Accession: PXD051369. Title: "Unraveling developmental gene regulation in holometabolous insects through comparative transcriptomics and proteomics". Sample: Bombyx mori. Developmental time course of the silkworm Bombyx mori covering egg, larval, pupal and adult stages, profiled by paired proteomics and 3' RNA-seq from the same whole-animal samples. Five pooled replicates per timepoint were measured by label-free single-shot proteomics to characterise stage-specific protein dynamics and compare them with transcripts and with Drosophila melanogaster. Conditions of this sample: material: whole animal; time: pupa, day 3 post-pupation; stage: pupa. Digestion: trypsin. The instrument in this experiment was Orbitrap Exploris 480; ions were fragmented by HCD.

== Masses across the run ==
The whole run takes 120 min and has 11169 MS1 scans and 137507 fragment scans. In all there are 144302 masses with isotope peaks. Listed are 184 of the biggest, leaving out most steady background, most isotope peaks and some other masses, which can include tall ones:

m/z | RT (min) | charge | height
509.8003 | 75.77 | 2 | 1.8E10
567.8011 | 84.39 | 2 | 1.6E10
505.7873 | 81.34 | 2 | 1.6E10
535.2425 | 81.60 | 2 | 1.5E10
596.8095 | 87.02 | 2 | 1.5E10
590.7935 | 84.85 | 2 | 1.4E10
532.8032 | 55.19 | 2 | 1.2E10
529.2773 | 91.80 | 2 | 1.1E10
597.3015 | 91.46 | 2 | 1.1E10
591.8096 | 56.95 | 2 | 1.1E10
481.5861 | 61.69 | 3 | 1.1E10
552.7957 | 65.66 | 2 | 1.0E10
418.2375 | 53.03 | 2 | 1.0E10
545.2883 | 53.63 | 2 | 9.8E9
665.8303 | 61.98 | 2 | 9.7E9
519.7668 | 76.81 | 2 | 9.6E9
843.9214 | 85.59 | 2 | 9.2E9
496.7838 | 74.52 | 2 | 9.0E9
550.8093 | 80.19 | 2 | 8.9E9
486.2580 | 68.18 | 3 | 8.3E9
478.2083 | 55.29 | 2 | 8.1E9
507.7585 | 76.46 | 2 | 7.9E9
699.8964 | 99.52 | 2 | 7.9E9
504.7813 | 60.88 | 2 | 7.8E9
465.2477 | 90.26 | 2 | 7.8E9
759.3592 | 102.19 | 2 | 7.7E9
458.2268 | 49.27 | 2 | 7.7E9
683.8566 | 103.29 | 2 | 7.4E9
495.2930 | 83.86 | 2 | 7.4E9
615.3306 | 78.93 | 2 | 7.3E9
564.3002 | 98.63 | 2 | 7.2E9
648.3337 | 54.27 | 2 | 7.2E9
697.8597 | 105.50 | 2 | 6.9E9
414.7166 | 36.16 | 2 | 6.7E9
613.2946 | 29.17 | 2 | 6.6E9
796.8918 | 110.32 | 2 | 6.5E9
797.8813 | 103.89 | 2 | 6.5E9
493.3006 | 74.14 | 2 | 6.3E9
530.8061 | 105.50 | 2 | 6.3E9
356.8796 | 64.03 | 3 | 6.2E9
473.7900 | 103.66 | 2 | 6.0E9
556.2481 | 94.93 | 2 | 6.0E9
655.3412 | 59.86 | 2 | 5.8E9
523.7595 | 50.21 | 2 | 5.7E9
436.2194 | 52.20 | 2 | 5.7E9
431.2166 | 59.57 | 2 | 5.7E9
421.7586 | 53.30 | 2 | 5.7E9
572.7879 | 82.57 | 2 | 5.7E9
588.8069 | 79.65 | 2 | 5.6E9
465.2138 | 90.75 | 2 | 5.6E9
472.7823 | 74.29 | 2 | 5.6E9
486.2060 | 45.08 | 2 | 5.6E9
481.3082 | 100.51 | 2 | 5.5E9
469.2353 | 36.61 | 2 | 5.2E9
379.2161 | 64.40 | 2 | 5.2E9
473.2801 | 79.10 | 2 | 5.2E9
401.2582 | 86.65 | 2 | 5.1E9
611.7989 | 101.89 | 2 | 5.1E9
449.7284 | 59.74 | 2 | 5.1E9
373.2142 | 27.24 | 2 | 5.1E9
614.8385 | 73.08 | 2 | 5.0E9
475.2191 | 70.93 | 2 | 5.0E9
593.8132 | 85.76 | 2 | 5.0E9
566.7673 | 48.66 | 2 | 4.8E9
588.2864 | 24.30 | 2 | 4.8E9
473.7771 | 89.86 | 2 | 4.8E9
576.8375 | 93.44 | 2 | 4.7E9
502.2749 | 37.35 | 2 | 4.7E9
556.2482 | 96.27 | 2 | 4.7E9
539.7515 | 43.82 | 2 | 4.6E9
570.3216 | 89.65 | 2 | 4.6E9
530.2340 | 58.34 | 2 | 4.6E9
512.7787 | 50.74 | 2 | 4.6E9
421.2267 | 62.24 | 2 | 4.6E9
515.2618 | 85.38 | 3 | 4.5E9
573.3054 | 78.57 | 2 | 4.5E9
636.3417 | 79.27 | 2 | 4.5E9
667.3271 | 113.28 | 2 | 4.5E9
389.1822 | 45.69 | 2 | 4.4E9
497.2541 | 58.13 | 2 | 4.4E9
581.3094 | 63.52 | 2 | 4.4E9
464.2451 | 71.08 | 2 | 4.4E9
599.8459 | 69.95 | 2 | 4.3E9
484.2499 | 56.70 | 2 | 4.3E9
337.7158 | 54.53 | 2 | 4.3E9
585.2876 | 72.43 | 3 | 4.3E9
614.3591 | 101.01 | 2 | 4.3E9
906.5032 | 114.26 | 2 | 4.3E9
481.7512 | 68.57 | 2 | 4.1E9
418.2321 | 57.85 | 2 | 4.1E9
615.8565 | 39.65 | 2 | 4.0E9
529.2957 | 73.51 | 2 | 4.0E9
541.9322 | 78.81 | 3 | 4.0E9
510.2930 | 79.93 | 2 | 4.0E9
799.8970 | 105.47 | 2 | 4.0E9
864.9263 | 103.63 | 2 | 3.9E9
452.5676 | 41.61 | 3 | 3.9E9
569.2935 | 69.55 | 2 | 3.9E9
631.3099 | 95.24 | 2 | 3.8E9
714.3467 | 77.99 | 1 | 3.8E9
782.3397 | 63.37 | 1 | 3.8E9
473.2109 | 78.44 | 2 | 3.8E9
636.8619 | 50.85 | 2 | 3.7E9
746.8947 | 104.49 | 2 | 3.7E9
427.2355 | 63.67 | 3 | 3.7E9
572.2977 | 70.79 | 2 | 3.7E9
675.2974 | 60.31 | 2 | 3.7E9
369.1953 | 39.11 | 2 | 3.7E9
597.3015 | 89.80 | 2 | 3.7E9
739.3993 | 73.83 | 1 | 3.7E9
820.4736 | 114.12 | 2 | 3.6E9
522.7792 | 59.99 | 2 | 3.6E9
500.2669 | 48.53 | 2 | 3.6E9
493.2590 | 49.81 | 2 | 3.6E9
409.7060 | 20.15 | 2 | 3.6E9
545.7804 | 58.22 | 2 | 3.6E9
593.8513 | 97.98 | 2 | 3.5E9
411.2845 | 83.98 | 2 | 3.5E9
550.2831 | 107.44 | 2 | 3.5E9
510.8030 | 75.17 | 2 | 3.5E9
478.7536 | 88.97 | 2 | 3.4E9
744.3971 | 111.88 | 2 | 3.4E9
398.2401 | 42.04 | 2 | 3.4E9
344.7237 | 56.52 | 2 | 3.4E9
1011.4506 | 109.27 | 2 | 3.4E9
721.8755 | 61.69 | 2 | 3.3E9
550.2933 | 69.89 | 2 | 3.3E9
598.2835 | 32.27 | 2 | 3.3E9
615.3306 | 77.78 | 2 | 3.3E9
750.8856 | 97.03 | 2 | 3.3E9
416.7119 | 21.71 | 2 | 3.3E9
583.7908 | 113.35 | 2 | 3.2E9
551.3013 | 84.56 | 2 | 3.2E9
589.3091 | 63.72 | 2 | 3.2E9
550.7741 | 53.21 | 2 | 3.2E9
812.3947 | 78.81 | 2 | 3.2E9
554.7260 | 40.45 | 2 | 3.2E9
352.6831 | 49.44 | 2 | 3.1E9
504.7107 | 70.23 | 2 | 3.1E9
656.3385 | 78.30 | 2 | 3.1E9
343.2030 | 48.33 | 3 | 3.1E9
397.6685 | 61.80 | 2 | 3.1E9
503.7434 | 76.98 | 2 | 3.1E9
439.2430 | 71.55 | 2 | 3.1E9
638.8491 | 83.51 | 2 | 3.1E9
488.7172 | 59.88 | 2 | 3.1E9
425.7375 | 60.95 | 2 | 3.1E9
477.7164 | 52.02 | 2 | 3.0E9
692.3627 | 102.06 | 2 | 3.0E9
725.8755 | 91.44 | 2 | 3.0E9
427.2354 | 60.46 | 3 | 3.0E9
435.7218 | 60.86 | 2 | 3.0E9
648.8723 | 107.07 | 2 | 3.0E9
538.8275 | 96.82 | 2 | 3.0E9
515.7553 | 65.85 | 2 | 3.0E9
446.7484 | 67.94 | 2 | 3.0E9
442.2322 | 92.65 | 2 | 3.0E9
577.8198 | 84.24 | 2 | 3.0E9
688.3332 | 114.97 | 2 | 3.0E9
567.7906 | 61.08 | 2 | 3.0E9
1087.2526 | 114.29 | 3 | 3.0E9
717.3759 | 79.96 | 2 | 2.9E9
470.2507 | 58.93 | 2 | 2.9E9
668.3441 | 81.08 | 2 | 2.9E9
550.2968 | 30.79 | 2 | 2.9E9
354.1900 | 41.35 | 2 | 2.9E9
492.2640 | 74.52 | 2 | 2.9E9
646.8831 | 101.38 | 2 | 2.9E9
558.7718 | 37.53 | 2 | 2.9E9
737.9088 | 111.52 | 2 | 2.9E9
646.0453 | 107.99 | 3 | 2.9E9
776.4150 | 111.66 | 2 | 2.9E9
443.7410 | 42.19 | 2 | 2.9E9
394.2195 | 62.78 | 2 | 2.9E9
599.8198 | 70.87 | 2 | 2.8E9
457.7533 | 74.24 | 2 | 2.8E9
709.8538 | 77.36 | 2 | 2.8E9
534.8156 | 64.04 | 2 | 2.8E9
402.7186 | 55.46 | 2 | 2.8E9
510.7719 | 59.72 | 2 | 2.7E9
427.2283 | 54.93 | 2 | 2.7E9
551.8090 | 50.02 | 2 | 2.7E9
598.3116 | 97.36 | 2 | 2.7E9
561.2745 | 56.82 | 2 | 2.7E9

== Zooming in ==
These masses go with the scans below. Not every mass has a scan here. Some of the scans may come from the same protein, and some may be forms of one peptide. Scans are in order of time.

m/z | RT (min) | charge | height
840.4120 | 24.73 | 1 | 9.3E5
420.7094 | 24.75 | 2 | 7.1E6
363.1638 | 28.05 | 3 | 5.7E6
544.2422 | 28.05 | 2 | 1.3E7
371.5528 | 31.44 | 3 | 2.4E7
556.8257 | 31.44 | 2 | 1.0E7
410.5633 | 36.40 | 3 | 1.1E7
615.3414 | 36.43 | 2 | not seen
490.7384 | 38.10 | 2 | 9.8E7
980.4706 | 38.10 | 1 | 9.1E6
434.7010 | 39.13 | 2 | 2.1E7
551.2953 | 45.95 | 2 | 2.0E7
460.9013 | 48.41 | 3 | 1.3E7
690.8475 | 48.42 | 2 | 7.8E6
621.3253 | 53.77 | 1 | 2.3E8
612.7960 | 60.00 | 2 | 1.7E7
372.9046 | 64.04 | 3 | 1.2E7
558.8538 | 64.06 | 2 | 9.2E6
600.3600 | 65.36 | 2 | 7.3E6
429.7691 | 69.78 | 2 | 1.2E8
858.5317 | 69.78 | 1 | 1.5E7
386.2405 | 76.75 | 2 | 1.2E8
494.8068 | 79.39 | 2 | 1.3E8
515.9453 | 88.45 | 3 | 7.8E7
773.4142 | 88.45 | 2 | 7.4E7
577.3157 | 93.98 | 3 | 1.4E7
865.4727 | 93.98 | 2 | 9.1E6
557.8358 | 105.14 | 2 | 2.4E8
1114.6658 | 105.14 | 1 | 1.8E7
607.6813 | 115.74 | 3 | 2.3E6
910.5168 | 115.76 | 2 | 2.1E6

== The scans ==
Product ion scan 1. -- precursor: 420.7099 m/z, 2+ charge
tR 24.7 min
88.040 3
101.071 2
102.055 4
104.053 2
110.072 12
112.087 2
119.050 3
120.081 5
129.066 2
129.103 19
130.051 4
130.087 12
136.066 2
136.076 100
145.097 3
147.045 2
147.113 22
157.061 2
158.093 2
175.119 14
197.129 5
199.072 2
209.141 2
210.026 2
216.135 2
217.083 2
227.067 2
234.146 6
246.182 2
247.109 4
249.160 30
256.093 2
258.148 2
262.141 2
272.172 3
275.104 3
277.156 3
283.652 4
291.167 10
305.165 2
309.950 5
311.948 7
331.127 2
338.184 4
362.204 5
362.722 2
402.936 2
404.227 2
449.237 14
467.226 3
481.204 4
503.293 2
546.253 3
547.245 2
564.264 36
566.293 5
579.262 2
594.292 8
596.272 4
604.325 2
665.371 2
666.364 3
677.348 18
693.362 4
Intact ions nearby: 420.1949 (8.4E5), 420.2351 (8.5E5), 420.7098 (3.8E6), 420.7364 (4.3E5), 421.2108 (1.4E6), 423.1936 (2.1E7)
Proposed sequence: YLDSAGSK
Certainty: 0.99
Source protein: Eukaryotic initiation factor 5C (778502, A0FDQ2)
Assignments: 88.040 is imm D, 101.071 is internal-AG-28, 129.066 is internal-AG, 129.103 is y(1)-18, 130.087 is y(1)-17, 136.076 is imm Y, 147.113 is y(1), 216.135 is y(2)-18, 234.146 is y(2), 249.160 is a(2), 277.156 is b(2), 291.167 is y(3), 331.127 is internal-DSAG, 362.204 is y(4), 449.237 is y(5), 546.253 is y(6)-18, 564.264 is y(6), 677.348 is y(7)

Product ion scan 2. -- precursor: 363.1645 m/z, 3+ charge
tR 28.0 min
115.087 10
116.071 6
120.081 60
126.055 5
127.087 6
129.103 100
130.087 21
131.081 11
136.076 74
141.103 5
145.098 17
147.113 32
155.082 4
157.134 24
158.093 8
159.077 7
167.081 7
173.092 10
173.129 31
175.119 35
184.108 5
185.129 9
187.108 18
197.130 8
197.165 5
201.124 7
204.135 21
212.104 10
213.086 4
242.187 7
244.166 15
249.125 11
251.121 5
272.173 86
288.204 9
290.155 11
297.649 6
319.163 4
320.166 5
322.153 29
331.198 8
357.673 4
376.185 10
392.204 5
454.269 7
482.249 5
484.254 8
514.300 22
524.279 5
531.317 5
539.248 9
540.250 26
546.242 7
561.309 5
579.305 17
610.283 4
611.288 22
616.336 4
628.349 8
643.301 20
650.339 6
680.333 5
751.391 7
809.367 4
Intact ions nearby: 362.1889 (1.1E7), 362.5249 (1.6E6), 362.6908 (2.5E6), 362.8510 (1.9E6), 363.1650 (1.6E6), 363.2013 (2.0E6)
Proposed sequence: MFEEEM(+15.99)KK
Certainty: 0.90
Source protein: Eukaryotic initiation factor 5C (778502, A0FDQ2)
Assignments: 120.081 is imm F, 129.103 is y(1)-18, 130.087 is y(1)-17, 147.113 is y(1), 251.121 is a(2), 680.333 is y(5), 809.367 is y(6)

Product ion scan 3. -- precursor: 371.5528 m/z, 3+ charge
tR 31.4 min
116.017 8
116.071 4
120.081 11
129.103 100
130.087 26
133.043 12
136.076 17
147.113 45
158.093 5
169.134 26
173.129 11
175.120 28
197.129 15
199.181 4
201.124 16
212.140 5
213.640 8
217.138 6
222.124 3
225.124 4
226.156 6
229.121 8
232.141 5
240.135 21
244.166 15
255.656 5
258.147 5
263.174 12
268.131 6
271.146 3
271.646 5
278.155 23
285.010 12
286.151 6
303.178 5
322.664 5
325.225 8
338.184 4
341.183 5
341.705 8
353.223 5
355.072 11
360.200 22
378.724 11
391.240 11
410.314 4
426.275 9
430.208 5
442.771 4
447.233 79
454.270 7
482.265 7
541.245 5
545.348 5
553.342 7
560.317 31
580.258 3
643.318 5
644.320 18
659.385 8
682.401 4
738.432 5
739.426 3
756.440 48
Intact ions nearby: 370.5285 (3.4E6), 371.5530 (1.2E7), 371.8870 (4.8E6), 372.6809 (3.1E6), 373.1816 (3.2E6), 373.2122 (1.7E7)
Proposed sequence: VEKPVLSGQR
Certainty: 0.99
Source protein: Eukaryotic initiation factor 5C (778502, A0FDQ2)
Assignments: 158.093 is y(1)-17, 175.120 is y(1), 201.124 is a(2), 229.121 is b(2), 240.135 is internal-LSG-18, 258.147 is internal-LSG, 286.151 is y(2)-17, 303.178 is y(2), 325.225 is internal-KPV, 360.200 is y(3), 378.724 is y(7)^2, 426.275 is a(4), 430.208 is y(4)-17, 442.771 is y(8)^2, 447.233 is y(4), 454.270 is b(4), 553.342 is b(5), 560.317 is y(5), 659.385 is y(6), 738.432 is y(7)-18, 756.440 is y(7)

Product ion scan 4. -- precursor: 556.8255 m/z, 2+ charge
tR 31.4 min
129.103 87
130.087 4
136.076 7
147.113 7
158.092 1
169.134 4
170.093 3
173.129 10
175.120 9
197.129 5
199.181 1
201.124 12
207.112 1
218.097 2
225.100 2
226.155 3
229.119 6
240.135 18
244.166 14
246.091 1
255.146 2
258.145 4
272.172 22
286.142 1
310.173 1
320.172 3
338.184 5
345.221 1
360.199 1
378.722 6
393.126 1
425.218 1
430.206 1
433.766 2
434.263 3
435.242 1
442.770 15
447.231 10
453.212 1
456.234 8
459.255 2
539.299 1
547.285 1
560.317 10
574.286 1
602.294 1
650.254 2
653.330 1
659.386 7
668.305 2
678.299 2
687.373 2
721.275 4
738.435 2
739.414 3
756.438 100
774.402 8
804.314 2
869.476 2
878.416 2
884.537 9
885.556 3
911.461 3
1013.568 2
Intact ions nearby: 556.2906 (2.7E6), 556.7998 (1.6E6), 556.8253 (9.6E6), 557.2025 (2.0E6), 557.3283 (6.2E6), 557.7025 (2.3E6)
Same neutral mass as scan 3, at another charge and at about the same time. The peaks in common include that scan's y(1), y(3), y(4), y(5), y(6), y(7), y(7)^2 and y(8)^2.
Proposed sequence: VEKPVLSGQR
Certainty: 0.99
Source protein: Eukaryotic initiation factor 5C (778502, A0FDQ2)
Assignments: 158.092 is y(1)-17, 169.134 is internal-PV-28, 175.120 is y(1), 197.129 is internal-PV, 201.124 is a(2), 226.155 is internal-KP, 229.119 is b(2), 240.135 is internal-EK-18, 258.145 is internal-EK, 360.199 is y(3), 378.722 is y(7)^2, 430.206 is y(4)-17, 433.766 is y(8)-18^2, 442.770 is y(8)^2, 447.231 is y(4), 560.317 is y(5), 659.386 is y(6), 738.435 is y(7)-18, 739.414 is y(7)-17, 756.438 is y(7), 884.537 is y(8), 1013.568 is y(9)
Probably mixed in: SLHSLDNTPK (2+, m/z 556.29): 147.113 is y(1), 244.166 is y(2), 338.184 is b(3), 425.218 is b(4), 459.255 is y(4), 574.286 is y(5), 653.330 is b(6), 687.373 is y(6), 774.402 is y(7), 911.461 is y(8)

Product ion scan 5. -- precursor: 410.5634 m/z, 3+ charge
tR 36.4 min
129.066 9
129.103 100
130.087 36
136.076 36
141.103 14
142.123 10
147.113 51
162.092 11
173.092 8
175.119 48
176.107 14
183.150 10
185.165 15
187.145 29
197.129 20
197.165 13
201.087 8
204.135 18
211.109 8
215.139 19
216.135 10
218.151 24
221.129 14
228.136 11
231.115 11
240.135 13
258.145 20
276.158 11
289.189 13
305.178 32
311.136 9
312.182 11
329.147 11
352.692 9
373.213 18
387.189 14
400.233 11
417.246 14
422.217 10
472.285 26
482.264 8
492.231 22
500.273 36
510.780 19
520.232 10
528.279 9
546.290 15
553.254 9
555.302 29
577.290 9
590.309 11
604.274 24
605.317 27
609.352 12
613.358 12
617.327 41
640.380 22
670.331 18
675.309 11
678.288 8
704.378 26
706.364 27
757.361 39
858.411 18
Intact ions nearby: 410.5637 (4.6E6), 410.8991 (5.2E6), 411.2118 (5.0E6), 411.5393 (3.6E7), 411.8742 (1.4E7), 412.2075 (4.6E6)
Proposed sequence: KEELIAEQAAK
Certainty: 0.99
Source protein: Eukaryotic initiation factor 5C (778502, A0FDQ2)
Assignments: 129.103 is y(1)-18, 130.087 is y(1)-17, 147.113 is y(1), 218.151 is y(2), 240.135 is b(2)-18, 258.145 is b(2), 289.189 is y(3), 311.136 is internal-AEQ-18, 329.147 is internal-AEQ, 387.189 is b(3), 417.246 is y(4), 482.264 is b(4)-18, 500.273 is b(4), 528.279 is y(5)-18, 546.290 is y(5), 613.358 is b(5), 617.327 is y(6)
Probably mixed in: VQFTSDGSVHR (3+, m/z 411.54): 175.119 is y(1), 228.136 is b(2), 555.302 is y(5), 670.331 is y(6), 757.361 is y(7), 858.411 is y(8)

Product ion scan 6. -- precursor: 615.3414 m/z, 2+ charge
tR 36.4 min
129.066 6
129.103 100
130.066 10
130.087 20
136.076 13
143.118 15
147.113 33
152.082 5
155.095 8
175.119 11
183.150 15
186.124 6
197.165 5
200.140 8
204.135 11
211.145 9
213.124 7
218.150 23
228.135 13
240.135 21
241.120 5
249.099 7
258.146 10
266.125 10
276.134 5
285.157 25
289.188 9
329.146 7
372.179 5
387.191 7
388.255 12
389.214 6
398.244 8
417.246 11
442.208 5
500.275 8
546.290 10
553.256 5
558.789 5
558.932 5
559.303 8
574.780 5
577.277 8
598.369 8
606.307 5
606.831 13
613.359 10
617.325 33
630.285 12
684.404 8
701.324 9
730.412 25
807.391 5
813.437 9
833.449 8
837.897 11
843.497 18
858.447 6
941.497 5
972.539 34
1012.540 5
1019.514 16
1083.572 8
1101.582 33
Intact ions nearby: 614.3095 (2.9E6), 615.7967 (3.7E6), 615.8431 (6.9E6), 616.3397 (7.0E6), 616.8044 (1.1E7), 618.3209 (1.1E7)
The same neutral mass as scan 5, in a different charge state and at about the same time. Recurring here: that scan's b(4), b(5), y(1), y(2), y(3), y(4), y(5) and y(6).
Proposed sequence: KEELIAEQAAK
Certainty: 0.99
Source protein: Eukaryotic initiation factor 5C (778502, A0FDQ2)
Assignments: 129.103 is y(1)-18, 130.087 is y(1)-17, 147.113 is y(1), 200.140 is y(2)-18, 218.150 is y(2), 240.135 is b(2)-18, 241.120 is b(2)-17, 258.146 is b(2), 289.188 is y(3), 329.146 is internal-AEQ, 372.179 is internal-EEL, 387.191 is b(3), 417.246 is y(4), 500.275 is b(4), 546.290 is y(5), 606.831 is p-17^2, 613.359 is b(5), 617.325 is y(6), 730.412 is y(7), 813.437 is b(7), 843.497 is y(8), 941.497 is b(8), 972.539 is y(9), 1012.540 is b(9), 1083.572 is b(10), 1101.582 is y(10)

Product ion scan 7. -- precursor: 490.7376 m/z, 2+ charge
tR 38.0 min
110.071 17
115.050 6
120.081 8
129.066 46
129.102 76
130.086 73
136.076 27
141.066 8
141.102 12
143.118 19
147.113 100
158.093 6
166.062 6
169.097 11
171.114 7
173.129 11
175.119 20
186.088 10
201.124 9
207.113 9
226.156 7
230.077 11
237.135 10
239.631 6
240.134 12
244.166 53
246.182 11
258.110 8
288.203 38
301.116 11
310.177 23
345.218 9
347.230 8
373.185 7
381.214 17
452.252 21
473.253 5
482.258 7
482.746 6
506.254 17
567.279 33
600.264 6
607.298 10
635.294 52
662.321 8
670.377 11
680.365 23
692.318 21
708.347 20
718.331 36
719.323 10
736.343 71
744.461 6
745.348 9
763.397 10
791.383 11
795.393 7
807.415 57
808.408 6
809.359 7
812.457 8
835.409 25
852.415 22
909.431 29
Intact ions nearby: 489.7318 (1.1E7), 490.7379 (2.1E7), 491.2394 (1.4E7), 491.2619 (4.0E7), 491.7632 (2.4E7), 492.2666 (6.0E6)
Proposed sequence: AGGDLDAAYK
Certainty: 0.99
Source protein: Eukaryotic initiation factor 5C (778502, A0FDQ2)
Assignments: 129.066 is b(2), 129.102 is y(1)-18, 130.086 is y(1)-17, 136.076 is imm Y, 147.113 is y(1), 158.093 is a(3), 186.088 is b(3), 230.077 is internal-GGD, 258.110 is internal-DAA, 301.116 is b(4), 310.177 is y(2), 381.214 is y(3), 452.252 is y(4), 567.279 is y(5), 600.264 is b(7), 680.365 is y(6), 795.393 is y(7), 852.415 is y(8), 909.431 is y(9)
Probably mixed in: RWYETVK (2+, m/z 491.26): 246.182 is y(2), 347.230 is y(3), 506.254 is b(3), 635.294 is b(4), 736.343 is b(5), 835.409 is b(6)

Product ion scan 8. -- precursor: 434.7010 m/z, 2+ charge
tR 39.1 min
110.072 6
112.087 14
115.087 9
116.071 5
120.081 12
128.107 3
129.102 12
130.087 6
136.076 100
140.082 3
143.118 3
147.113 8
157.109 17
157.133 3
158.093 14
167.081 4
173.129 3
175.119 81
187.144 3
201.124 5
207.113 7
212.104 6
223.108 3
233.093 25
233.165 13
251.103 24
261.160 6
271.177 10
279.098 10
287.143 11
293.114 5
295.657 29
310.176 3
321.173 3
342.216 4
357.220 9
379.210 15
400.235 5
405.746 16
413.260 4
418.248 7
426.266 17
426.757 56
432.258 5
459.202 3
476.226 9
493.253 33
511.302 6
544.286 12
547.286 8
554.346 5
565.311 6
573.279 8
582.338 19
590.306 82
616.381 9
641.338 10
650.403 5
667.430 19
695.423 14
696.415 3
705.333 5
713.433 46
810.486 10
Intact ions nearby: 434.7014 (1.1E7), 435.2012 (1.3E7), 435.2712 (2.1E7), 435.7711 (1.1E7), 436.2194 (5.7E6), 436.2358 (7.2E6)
Proposed sequence: YDPNGFR
Certainty: 0.99
Source protein: Eukaryotic initiation factor 5C (778502, A0FDQ2)
Assignments: 112.087 is imm R-17, 120.081 is imm F, 136.076 is imm Y, 157.109 is y(1)-18, 158.093 is y(1)-17, 175.119 is y(1), 212.104 is internal-PN, 251.103 is a(2), 279.098 is b(2), 287.143 is y(5)-17^2, 295.657 is y(5)^2, 379.210 is y(3), 476.226 is y(4)-17, 493.253 is y(4), 573.279 is y(5)-17, 590.306 is y(5), 705.333 is y(6)

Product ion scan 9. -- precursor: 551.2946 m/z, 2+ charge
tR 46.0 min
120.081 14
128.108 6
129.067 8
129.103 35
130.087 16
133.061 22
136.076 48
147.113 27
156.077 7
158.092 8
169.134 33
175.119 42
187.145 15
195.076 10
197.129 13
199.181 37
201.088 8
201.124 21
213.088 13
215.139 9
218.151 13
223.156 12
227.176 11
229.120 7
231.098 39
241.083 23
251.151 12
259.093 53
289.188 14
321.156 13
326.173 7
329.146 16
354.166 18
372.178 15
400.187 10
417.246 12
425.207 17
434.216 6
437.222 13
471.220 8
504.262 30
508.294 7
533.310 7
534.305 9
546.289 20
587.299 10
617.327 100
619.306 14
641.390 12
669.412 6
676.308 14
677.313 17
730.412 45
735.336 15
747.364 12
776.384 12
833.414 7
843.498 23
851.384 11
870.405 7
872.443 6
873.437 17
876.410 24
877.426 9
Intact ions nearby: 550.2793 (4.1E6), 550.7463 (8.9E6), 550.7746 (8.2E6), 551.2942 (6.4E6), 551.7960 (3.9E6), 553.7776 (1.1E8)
Relative to scan 6, the neutral mass is about 128.09 Da lighter. The peaks in common include that scan's y(1), y(2), y(3), y(4), y(5), y(6), y(7) and y(8). Shifted by that mass: scan 6's b(3) to 259.093 (b(2) here), b(4) to 372.178 (b(3) here).
Proposed sequence: EELIAEQAAK
Certainty: 0.99
Source protein: Eukaryotic initiation factor 5C (778502, A0FDQ2)
Assignments: 129.103 is y(1)-18, 130.087 is y(1)-17, 147.113 is y(1), 201.124 is y(2)-17, 218.151 is y(2), 231.098 is a(2), 241.083 is b(2)-18, 259.093 is b(2), 289.188 is y(3), 329.146 is internal-AEQ, 354.166 is b(3)-18, 372.178 is b(3), 417.246 is y(4), 546.289 is y(5), 617.327 is y(6), 730.412 is y(7), 843.498 is y(8)

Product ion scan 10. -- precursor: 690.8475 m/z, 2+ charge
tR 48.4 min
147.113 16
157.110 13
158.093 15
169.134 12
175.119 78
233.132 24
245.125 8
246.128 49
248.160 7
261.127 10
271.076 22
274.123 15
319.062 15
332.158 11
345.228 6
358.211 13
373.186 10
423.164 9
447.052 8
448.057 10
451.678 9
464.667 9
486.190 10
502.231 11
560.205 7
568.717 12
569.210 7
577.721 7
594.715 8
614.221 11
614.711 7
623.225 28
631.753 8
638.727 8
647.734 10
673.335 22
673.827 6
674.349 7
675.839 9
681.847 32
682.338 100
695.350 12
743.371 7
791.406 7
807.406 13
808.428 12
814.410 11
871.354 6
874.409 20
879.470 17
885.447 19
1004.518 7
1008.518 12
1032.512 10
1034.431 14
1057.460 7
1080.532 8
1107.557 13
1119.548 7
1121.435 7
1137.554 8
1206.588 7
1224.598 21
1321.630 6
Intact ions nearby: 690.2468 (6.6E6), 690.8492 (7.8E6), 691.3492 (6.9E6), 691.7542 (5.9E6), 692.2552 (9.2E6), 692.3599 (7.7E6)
Proposed sequence: RSEEALGAAFSSR
Certainty: 0.99
Source protein: Eukaryotic initiation factor 5C (778502, A0FDQ2)
Assignments: 157.110 is y(1)-18, 158.093 is y(1)-17, 175.119 is y(1), 245.125 is y(2)-17, 332.158 is y(3)-17, 373.186 is b(3), 502.231 is b(4), 681.847 is p-18^2, 682.338 is p-17^2, 695.350 is y(7), 743.371 is b(7), 791.406 is y(8)-17, 808.428 is y(8), 814.410 is b(8), 879.470 is y(9), 885.447 is b(9), 1004.518 is a(10), 1008.518 is y(10), 1032.512 is b(10), 1119.548 is b(11), 1137.554 is y(11), 1206.588 is b(12), 1224.598 is y(12)

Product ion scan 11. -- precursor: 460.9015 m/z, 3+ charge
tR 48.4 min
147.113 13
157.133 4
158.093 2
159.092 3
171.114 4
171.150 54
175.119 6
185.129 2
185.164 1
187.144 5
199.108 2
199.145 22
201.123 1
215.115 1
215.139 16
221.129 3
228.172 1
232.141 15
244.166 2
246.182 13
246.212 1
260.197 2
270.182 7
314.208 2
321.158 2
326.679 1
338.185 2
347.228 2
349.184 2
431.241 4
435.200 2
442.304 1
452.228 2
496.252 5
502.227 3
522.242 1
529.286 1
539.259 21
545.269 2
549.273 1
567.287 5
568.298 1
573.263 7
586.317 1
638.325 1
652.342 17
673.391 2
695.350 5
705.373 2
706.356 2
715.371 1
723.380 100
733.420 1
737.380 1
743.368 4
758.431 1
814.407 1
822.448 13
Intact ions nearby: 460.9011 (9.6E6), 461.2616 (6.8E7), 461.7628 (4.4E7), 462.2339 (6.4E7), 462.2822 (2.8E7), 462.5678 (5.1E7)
Same neutral mass and time as scan 10, whose b(4), b(7), b(8) and y(7) recur. So it is probably the same peptide, though this scan can't settle it alone.
Proposed sequence: unknown
Several fragments fit a peptide of similar m/z: VVALSNYR (2+, m/z 461.26): 175.119 is y(1), 199.145 is b(2), 270.182 is b(3), 338.185 is y(2), 452.228 is y(3), 539.259 is y(4), 652.342 is y(5), 723.380 is y(6), 822.448 is y(7)

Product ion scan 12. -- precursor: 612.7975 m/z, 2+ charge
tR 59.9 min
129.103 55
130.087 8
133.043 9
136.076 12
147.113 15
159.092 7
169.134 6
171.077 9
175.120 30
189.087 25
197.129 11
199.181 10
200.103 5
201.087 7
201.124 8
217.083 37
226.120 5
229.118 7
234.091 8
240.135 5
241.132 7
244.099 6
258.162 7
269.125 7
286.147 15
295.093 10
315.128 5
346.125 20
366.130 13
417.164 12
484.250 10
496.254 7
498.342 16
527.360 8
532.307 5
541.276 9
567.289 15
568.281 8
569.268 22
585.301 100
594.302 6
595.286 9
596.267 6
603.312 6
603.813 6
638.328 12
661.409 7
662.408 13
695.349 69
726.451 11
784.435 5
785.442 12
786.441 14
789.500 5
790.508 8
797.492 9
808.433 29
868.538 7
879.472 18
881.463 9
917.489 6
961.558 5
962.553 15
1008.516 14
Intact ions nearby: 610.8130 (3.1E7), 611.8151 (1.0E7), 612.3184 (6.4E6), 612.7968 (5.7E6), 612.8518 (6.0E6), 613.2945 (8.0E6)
Against scan 10, the neutral mass is about 156.10 Da lighter. The peaks in common include scan 10's y(1), y(7), y(8), y(9) and y(10). Shifted by that mass: that scan's b(3) to 217.083 (b(2) here), b(4) to 346.125 (b(3) here).
Proposed sequence: SEEALGAAFSSR
Certainty: 0.99
Source protein: Eukaryotic initiation factor 5C (778502, A0FDQ2)
Assignments: 175.120 is y(1), 189.087 is a(2), 200.103 is internal-GAA, 217.083 is b(2), 346.125 is b(3), 417.164 is b(4), 496.254 is y(4), 567.289 is y(5), 638.328 is y(6), 695.349 is y(7), 808.433 is y(8), 879.472 is y(9), 1008.516 is y(10)

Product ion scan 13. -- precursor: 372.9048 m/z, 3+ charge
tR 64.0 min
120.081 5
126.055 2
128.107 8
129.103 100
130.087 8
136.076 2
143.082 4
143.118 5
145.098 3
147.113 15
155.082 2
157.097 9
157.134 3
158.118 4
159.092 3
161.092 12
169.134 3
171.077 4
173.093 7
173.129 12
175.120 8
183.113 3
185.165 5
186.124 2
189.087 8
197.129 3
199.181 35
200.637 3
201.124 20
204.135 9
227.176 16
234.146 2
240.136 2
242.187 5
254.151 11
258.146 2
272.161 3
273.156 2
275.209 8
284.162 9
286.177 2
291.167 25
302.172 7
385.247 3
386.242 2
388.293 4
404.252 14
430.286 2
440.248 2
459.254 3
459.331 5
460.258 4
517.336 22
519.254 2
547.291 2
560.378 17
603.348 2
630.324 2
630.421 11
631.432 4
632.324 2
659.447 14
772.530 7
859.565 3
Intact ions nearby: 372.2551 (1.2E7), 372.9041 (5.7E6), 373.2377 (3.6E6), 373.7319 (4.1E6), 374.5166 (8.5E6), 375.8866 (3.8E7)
Proposed sequence: GVTSLVTALKK
Certainty: 0.99
Source protein: Eukaryotic initiation factor 5C (778502, A0FDQ2)
Assignments: 129.103 is a(2), 130.087 is y(1)-17, 147.113 is y(1), 157.097 is b(2), 240.136 is b(3)-18, 254.151 is internal-VTA-18, 258.146 is b(3), 272.161 is internal-VTA, 275.209 is y(2), 284.162 is internal-TSL-18, 286.177 is internal-TAL, 302.172 is internal-TSL, 385.247 is internal-LVTA, 388.293 is y(3), 430.286 is y(8)^2, 440.248 is b(5)-18, 459.331 is y(4), 560.378 is y(5), 659.447 is y(6), 772.530 is y(7), 859.565 is y(8)

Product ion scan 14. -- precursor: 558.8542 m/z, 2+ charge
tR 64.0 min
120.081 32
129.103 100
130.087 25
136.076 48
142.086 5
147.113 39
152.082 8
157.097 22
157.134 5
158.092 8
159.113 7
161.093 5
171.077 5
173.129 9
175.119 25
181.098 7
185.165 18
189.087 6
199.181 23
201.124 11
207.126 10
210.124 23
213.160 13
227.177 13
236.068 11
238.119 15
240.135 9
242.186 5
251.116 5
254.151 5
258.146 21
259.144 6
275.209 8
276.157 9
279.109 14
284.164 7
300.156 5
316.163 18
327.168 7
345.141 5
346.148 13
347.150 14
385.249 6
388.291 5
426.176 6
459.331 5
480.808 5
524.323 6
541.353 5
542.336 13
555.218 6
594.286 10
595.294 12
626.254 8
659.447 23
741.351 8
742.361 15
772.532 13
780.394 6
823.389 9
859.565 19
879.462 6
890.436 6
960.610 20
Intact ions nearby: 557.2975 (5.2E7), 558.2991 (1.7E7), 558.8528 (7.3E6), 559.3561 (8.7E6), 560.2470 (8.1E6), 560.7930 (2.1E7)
Same neutral mass as scan 13, at another charge and at about the same time. Recurring here: that scan's b(3), y(1), y(2), y(3), y(4), y(6), y(7) and y(8).
Proposed sequence: GVTSLVTALKK
Certainty: 0.99
Source protein: Eukaryotic initiation factor 5C (778502, A0FDQ2)
Assignments: 129.103 is a(2), 130.087 is y(1)-17, 147.113 is y(1), 157.097 is b(2), 240.135 is b(3)-18, 258.146 is b(3), 275.209 is y(2), 327.168 is b(4)-18, 385.249 is internal-LVTA, 388.291 is y(3), 459.331 is y(4), 480.808 is y(9)^2, 659.447 is y(6), 772.532 is y(7), 859.565 is y(8), 960.610 is y(9)

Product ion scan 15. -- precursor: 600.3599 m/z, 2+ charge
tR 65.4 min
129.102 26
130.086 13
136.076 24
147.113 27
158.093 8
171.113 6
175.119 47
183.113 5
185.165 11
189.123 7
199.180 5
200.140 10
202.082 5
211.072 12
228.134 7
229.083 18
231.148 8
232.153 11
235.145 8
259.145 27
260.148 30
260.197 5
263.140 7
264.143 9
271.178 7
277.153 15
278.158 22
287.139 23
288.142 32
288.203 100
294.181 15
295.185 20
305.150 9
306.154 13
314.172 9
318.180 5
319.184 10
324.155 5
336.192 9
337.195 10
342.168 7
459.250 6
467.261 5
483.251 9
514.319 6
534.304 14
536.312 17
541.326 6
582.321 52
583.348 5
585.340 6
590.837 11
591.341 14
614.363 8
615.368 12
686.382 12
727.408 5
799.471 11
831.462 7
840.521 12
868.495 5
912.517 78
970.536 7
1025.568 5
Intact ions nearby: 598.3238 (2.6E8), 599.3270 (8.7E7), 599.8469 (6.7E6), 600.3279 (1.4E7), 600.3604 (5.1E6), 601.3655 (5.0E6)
Proposed sequence: VIRDVITDLR
Certainty: 0.90
Source protein: Eukaryotic initiation factor 5C (778502, A0FDQ2)
Assignments: 158.093 is y(1)-17, 175.119 is y(1), 185.165 is a(2), 271.178 is y(2)-17, 288.203 is y(2), 467.261 is b(4)-17, 831.462 is y(7), 912.517 is b(8), 970.536 is y(8)-17

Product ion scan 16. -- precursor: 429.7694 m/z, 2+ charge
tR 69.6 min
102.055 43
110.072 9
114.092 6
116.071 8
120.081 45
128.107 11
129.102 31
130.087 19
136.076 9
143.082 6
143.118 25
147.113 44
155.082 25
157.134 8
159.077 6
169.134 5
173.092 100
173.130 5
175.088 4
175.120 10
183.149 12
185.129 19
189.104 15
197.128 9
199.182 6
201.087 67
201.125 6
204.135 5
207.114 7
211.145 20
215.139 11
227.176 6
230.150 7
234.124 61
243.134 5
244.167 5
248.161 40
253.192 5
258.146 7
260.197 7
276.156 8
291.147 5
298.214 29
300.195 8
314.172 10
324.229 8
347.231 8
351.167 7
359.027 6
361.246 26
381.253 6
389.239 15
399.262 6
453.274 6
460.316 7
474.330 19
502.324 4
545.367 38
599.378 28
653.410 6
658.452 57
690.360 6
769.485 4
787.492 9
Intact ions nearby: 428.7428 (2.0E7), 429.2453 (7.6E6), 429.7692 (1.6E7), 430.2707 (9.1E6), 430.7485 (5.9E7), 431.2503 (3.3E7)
Proposed sequence: AELALLTK
Certainty: 0.99
Source protein: Eukaryotic initiation factor 5C (778502, A0FDQ2)
Assignments: 102.055 is imm E, 129.102 is y(1)-18, 130.087 is y(1)-17, 147.113 is y(1), 157.134 is internal-LA-28, 173.092 is a(2), 185.129 is internal-LA, 197.128 is internal-LT-18, 199.182 is internal-LL-28, 201.087 is b(2), 215.139 is internal-LT, 227.176 is internal-LL, 230.150 is y(2)-18, 243.134 is internal-EL, 248.161 is y(2), 298.214 is internal-LAL, 314.172 is b(3), 361.246 is y(3), 399.262 is internal-ALLT, 474.330 is y(4), 545.367 is y(5), 658.452 is y(6), 769.485 is y(7)-18, 787.492 is y(7)

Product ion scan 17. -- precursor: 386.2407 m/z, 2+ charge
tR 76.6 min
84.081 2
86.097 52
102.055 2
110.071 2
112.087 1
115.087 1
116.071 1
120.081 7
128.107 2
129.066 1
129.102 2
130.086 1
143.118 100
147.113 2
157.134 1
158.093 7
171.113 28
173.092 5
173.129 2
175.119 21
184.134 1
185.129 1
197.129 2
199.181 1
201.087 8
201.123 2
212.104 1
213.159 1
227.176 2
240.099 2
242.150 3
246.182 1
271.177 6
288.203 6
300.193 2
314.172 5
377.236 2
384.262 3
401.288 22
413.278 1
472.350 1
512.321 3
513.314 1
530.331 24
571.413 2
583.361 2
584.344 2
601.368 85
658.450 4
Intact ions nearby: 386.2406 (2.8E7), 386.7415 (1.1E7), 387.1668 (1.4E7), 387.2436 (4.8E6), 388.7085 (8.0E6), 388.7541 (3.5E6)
Proposed sequence: GLAELLR
Certainty: 0.80
Source protein: Eukaryotic initiation factor 5C (778502, A0FDQ2), if the peptide is right
Assignments: 86.097 is imm L/I, 102.055 is imm E, 112.087 is imm R-17, 143.118 is a(2), 157.134 is internal-LA-28, 158.093 is y(1)-17, 171.113 is b(2), 173.092 is internal-AE-28, 175.119 is y(1), 185.129 is internal-LA, 199.181 is internal-LL-28, 201.087 is internal-AE, 227.176 is internal-LL, 242.150 is b(3), 271.177 is y(2)-17, 288.203 is y(2), 314.172 is internal-LAE, 377.236 is p-18^2, 384.262 is y(3)-17, 401.288 is y(3), 512.321 is y(4)-18, 530.331 is y(4), 583.361 is y(5)-18, 584.344 is y(5)-17, 601.368 is y(5)

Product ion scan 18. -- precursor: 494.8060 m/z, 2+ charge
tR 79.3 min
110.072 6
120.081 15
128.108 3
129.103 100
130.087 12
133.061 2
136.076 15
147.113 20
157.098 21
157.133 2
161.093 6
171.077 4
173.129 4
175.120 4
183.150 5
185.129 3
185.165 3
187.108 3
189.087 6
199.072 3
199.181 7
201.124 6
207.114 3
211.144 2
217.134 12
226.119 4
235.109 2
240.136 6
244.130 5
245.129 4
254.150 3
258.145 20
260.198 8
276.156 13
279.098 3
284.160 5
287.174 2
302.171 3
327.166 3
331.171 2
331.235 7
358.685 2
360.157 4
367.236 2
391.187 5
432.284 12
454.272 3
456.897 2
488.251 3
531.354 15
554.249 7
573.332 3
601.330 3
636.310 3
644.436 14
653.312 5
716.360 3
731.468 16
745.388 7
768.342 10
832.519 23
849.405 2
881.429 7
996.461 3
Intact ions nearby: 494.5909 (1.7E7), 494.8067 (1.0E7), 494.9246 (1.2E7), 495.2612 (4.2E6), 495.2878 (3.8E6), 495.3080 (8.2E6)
Against scan 13, this peptide measures about 128.10 Da lighter. The peaks in common include scan 13's b(2), b(3) and y(1). Shifted by that mass: that scan's y(3) to 260.198 (y(2) here), y(4) to 331.235 (y(3) here), y(5) to 432.284 (y(4) here), y(6) to 531.354 (y(5) here), y(7) to 644.436 (y(6) here).
Proposed sequence: GVTSLVTALK
Certainty: 0.99
Source protein: Eukaryotic initiation factor 5C (778502, A0FDQ2)
Assignments: 129.103 is a(2), 130.087 is y(1)-17, 147.113 is y(1), 157.098 is b(2), 157.133 is internal-AL-28, 161.093 is internal-TS-28, 171.077 is internal-TS-18, 173.129 is internal-VT-28, 185.129 is internal-AL, 189.087 is internal-TS, 201.124 is internal-VT, 240.136 is b(3)-18, 258.145 is b(3), 260.198 is y(2), 284.160 is internal-TSL-18, 302.171 is internal-TSL, 327.166 is b(4)-18, 331.235 is y(3), 432.284 is y(4), 531.354 is y(5), 644.436 is y(6), 731.468 is y(7), 832.519 is y(8)
Probably mixed in: LPFDKIDVYDEK (3+, m/z 494.59): 211.144 is b(2), 276.156 is y(2), 391.187 is y(3), 554.249 is y(4), 653.312 is y(5), 768.342 is y(6), 881.429 is y(7)

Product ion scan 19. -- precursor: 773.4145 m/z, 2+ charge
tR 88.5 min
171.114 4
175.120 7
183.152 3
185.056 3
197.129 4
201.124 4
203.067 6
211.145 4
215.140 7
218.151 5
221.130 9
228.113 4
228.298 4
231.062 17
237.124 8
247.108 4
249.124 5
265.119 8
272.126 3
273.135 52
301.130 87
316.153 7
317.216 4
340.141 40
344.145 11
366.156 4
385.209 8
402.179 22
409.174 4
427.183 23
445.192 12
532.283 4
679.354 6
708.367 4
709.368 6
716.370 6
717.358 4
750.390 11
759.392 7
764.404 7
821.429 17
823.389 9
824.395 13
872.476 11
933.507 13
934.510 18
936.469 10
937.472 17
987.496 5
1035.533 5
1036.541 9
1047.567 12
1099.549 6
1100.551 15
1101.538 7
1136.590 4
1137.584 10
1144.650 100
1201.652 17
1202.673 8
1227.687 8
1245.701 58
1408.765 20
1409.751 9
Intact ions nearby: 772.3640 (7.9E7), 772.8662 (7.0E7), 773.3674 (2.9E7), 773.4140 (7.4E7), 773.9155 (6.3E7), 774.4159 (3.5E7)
Proposed sequence: HYTPLLAAFAQSAR
Certainty: 0.99
Source protein: Eukaryotic initiation factor 5C (778502, A0FDQ2)
Assignments: 175.120 is y(1), 183.152 is internal-PL-28, 211.145 is internal-PL, 237.124 is internal-YT-28, 247.108 is internal-YT-18, 265.119 is internal-YT, 273.135 is a(2), 301.130 is b(2), 402.179 is b(3), 532.283 is y(5), 679.354 is y(6), 750.390 is y(7), 764.404 is p-18^2, 821.429 is y(8), 934.510 is y(9), 1144.650 is y(11), 1227.687 is y(12)-18, 1245.701 is y(12), 1408.765 is y(13)
Probably mixed in: DDLTYLDSDM(+15.99)LVK (2+, m/z 772.36): 231.062 is b(2), 344.145 is b(3), 445.192 is b(4), 708.367 is y(6), 823.389 is y(7), 936.469 is y(8)

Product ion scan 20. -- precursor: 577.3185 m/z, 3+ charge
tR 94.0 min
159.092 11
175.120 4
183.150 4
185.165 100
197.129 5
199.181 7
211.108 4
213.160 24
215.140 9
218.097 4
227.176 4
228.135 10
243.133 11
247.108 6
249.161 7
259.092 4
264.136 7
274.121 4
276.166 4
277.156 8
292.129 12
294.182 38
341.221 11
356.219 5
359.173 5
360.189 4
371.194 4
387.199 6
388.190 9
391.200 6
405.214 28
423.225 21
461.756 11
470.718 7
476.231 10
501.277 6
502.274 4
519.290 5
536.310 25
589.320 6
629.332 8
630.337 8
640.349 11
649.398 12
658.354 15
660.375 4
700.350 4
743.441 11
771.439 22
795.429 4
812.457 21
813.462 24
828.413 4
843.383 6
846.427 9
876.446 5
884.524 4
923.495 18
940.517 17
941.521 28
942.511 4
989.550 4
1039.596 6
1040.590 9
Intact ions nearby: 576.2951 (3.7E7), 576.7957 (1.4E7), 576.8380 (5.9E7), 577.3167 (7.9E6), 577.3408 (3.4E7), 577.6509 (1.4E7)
Proposed sequence: RELTASLLEQLAEEK
Certainty: 0.90
Source protein: Eukaryotic initiation factor 5C (778502, A0FDQ2)
Assignments: 277.156 is b(5)-18^2, 589.320 is y(5), 640.349 is b(6)-18, 658.354 is b(6), 700.350 is y(6)-17, 743.441 is a(7), 771.439 is b(7), 828.413 is y(7)-18, 846.427 is y(7), 884.524 is b(8)
Probably mixed in: IVQYIIEFK (2+, m/z 576.84): 213.160 is b(2), 294.182 is y(2), 341.221 is b(3), 423.225 is y(3), 536.310 is y(4), 649.398 is y(5), 812.457 is y(6), 940.517 is y(7)

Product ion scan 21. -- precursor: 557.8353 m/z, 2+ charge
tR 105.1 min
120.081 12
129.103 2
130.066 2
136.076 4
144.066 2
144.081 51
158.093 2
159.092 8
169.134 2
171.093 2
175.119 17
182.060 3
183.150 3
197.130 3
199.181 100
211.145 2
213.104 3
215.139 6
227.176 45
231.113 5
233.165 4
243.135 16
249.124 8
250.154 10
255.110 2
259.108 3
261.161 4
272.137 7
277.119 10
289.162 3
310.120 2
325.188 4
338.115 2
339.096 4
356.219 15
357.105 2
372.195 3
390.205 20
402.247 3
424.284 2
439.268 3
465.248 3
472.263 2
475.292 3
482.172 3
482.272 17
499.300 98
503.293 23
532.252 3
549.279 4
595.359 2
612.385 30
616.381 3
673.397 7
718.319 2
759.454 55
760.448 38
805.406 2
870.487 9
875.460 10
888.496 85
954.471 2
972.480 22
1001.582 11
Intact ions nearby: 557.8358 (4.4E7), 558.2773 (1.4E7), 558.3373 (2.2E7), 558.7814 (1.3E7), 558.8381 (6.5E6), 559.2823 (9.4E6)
Proposed sequence: LLEFLPLNR
Certainty: 0.99
Source protein: Eukaryotic initiation factor 5C (778502, A0FDQ2)
Assignments: 120.081 is imm F, 158.093 is y(1)-17, 175.119 is y(1), 183.150 is internal-LP-28, 199.181 is a(2), 211.145 is internal-LP, 215.139 is internal-LE-28, 227.176 is b(2), 233.165 is internal-FL-28, 243.135 is internal-LE, 249.124 is internal-EF-28, 250.154 is y(4)^2, 259.108 is internal-EF-18, 261.161 is internal-FL, 272.137 is y(2)-17, 277.119 is internal-EF, 289.162 is y(2), 325.188 is internal-PLN, 356.219 is b(3), 372.195 is internal-LEF-18, 390.205 is internal-LEF, 402.247 is y(3), 475.292 is a(4), 482.272 is y(4)-17, 499.300 is y(4), 503.293 is b(4), 595.359 is y(5)-17, 612.385 is y(5), 759.454 is y(6), 870.487 is y(7)-18, 888.496 is y(7), 1001.582 is y(8)

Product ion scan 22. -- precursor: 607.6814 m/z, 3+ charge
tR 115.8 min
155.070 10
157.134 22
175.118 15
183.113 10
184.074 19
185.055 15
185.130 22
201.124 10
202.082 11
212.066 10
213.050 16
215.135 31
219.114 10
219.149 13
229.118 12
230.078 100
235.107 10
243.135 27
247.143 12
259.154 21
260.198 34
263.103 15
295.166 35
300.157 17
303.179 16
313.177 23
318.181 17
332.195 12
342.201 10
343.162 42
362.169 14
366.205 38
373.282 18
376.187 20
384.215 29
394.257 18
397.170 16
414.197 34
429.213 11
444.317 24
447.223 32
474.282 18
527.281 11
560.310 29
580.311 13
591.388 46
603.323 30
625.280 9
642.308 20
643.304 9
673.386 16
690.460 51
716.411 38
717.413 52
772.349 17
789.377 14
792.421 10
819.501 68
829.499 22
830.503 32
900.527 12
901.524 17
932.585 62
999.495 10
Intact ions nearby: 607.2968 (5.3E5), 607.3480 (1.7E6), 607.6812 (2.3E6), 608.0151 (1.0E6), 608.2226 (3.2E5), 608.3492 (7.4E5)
Proposed sequence: DNLALDFVLEVFAIIK via the M+1 peak
Certainty: 0.99
Source protein: Eukaryotic initiation factor 5C (778502, A0FDQ2)
Assignments: 157.134 is internal-LA-28, 185.130 is internal-LA, 201.124 is internal-LD-28, 202.082 is a(2), 212.066 is b(2)-18, 213.050 is b(2)-17, 219.114 is internal-FA, 219.149 is internal-FV-28, 229.118 is internal-LD, 230.078 is b(2), 235.107 is internal-DF-28, 243.135 is internal-LE, 247.143 is internal-FV, 260.198 is y(2), 263.103 is internal-DF, 300.157 is internal-ALD, 318.181 is internal-VFA, 332.195 is internal-FAI, 342.201 is internal-VLE, 343.162 is b(3), 362.169 is internal-DFV, 373.282 is y(3), 376.187 is internal-LDF, 397.170 is b(4)-17, 414.197 is b(4), 444.317 is y(4), 447.223 is internal-ALDF, 527.281 is b(5), 591.388 is y(5), 625.280 is b(6)-17, 642.308 is b(6), 690.460 is y(6), 772.349 is b(7)-17, 789.377 is b(7), 819.501 is y(7), 932.585 is y(8)

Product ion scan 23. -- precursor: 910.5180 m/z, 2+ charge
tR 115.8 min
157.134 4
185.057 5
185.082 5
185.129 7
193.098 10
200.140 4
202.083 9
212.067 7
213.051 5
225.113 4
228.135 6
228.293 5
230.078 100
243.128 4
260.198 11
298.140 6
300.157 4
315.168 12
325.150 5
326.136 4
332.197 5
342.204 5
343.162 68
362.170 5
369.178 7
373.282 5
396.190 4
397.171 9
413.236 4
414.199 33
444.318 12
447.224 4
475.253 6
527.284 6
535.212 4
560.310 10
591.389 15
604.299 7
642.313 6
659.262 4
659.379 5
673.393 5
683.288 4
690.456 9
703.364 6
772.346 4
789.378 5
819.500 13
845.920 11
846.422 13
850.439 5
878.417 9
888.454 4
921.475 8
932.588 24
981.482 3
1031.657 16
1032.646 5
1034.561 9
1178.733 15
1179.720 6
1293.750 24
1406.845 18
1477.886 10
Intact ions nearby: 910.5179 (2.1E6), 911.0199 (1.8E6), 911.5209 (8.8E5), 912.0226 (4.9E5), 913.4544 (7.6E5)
Proposed sequence: DNLALDFVLEVFAIIK
Certainty: 0.99
Source protein: Eukaryotic initiation factor 5C (778502, A0FDQ2)
Assignments: 157.134 is internal-LA-28, 185.129 is internal-LA, 200.140 is internal-NL-28, 202.083 is a(2), 212.067 is b(2)-18, 213.051 is b(2)-17, 228.135 is internal-NL, 230.078 is b(2), 260.198 is y(2), 300.157 is internal-ALD, 315.168 is a(3), 325.150 is b(3)-18, 326.136 is b(3)-17, 332.197 is internal-FAI, 342.204 is internal-VLE, 343.162 is b(3), 362.170 is internal-DFV, 373.282 is y(3), 396.190 is b(4)-18, 397.171 is b(4)-17, 414.199 is b(4), 444.318 is y(4), 447.224 is internal-ALDF, 475.253 is internal-LDFV, 527.284 is b(5), 591.389 is y(5), 642.313 is b(6), 690.456 is y(6), 789.378 is b(7), 819.500 is y(7), 888.454 is b(8), 932.588 is y(8), 1031.657 is y(9), 1178.733 is y(10), 1293.750 is y(11), 1406.845 is y(12)

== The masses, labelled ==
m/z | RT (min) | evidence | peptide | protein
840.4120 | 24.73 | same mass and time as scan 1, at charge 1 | YLDSAGSK | Eukaryotic initiation factor 5C (A0FDQ2)
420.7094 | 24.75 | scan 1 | YLDSAGSK | Eukaryotic initiation factor 5C (A0FDQ2)
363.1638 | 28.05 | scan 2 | MFEEEM(+15.99)KK | Eukaryotic initiation factor 5C (A0FDQ2)
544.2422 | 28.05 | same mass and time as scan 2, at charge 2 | MFEEEM(+15.99)KK | Eukaryotic initiation factor 5C (A0FDQ2)
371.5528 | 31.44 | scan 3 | VEKPVLSGQR | Eukaryotic initiation factor 5C (A0FDQ2)
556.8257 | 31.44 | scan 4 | VEKPVLSGQR | Eukaryotic initiation factor 5C (A0FDQ2)
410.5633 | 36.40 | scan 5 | KEELIAEQAAK | Eukaryotic initiation factor 5C (A0FDQ2)
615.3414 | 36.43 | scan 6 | KEELIAEQAAK | Eukaryotic initiation factor 5C (A0FDQ2)
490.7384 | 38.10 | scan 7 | AGGDLDAAYK | Eukaryotic initiation factor 5C (A0FDQ2)
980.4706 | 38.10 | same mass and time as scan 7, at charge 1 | AGGDLDAAYK | Eukaryotic initiation factor 5C (A0FDQ2)
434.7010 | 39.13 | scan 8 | YDPNGFR | Eukaryotic initiation factor 5C (A0FDQ2)
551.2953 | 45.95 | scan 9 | EELIAEQAAK | Eukaryotic initiation factor 5C (A0FDQ2)
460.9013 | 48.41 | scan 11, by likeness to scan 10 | RSEEALGAAFSSR | Eukaryotic initiation factor 5C (A0FDQ2)
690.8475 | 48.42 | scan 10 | RSEEALGAAFSSR | Eukaryotic initiation factor 5C (A0FDQ2)
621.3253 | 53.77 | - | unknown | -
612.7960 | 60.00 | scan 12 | SEEALGAAFSSR | Eukaryotic initiation factor 5C (A0FDQ2)
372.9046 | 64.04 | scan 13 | GVTSLVTALKK | Eukaryotic initiation factor 5C (A0FDQ2)
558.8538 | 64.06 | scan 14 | GVTSLVTALKK | Eukaryotic initiation factor 5C (A0FDQ2)
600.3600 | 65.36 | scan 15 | VIRDVITDLR | Eukaryotic initiation factor 5C (A0FDQ2)
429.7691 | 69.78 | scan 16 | AELALLTK | Eukaryotic initiation factor 5C (A0FDQ2)
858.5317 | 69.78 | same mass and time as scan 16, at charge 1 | AELALLTK | Eukaryotic initiation factor 5C (A0FDQ2)
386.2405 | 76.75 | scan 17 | GLAELLR (uncertain) | Eukaryotic initiation factor 5C (A0FDQ2), if the peptide is right
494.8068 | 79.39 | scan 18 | GVTSLVTALK | Eukaryotic initiation factor 5C (A0FDQ2)
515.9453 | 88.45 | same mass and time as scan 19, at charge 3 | HYTPLLAAFAQSAR | Eukaryotic initiation factor 5C (A0FDQ2)
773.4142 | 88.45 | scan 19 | HYTPLLAAFAQSAR | Eukaryotic initiation factor 5C (A0FDQ2)
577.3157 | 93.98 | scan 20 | RELTASLLEQLAEEK | Eukaryotic initiation factor 5C (A0FDQ2)
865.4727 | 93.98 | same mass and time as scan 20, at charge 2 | RELTASLLEQLAEEK | Eukaryotic initiation factor 5C (A0FDQ2)
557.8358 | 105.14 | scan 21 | LLEFLPLNR | Eukaryotic initiation factor 5C (A0FDQ2)
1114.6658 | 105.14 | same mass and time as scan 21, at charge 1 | LLEFLPLNR | Eukaryotic initiation factor 5C (A0FDQ2)
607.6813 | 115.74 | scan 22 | DNLALDFVLEVFAIIK via the M+1 peak | Eukaryotic initiation factor 5C (A0FDQ2)
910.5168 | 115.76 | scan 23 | DNLALDFVLEVFAIIK | Eukaryotic initiation factor 5C (A0FDQ2)

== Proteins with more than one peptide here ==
- Scans 1, 2, 3, 4, 5, 6, 7, 8, 9, 10, 12, 13, 14, 15, 16, 18, 19, 20, 21, 22 and 23: 17 peptides of Eukaryotic initiation factor 5C (778502, A0FDQ2). These scans cover residues 5-14, 26-32, 42-59, 128-135, 180-195, 199-209, 216-237, 256-280, 310-320 and 324-345 of its 419 residues. Scan 17 may belong here too.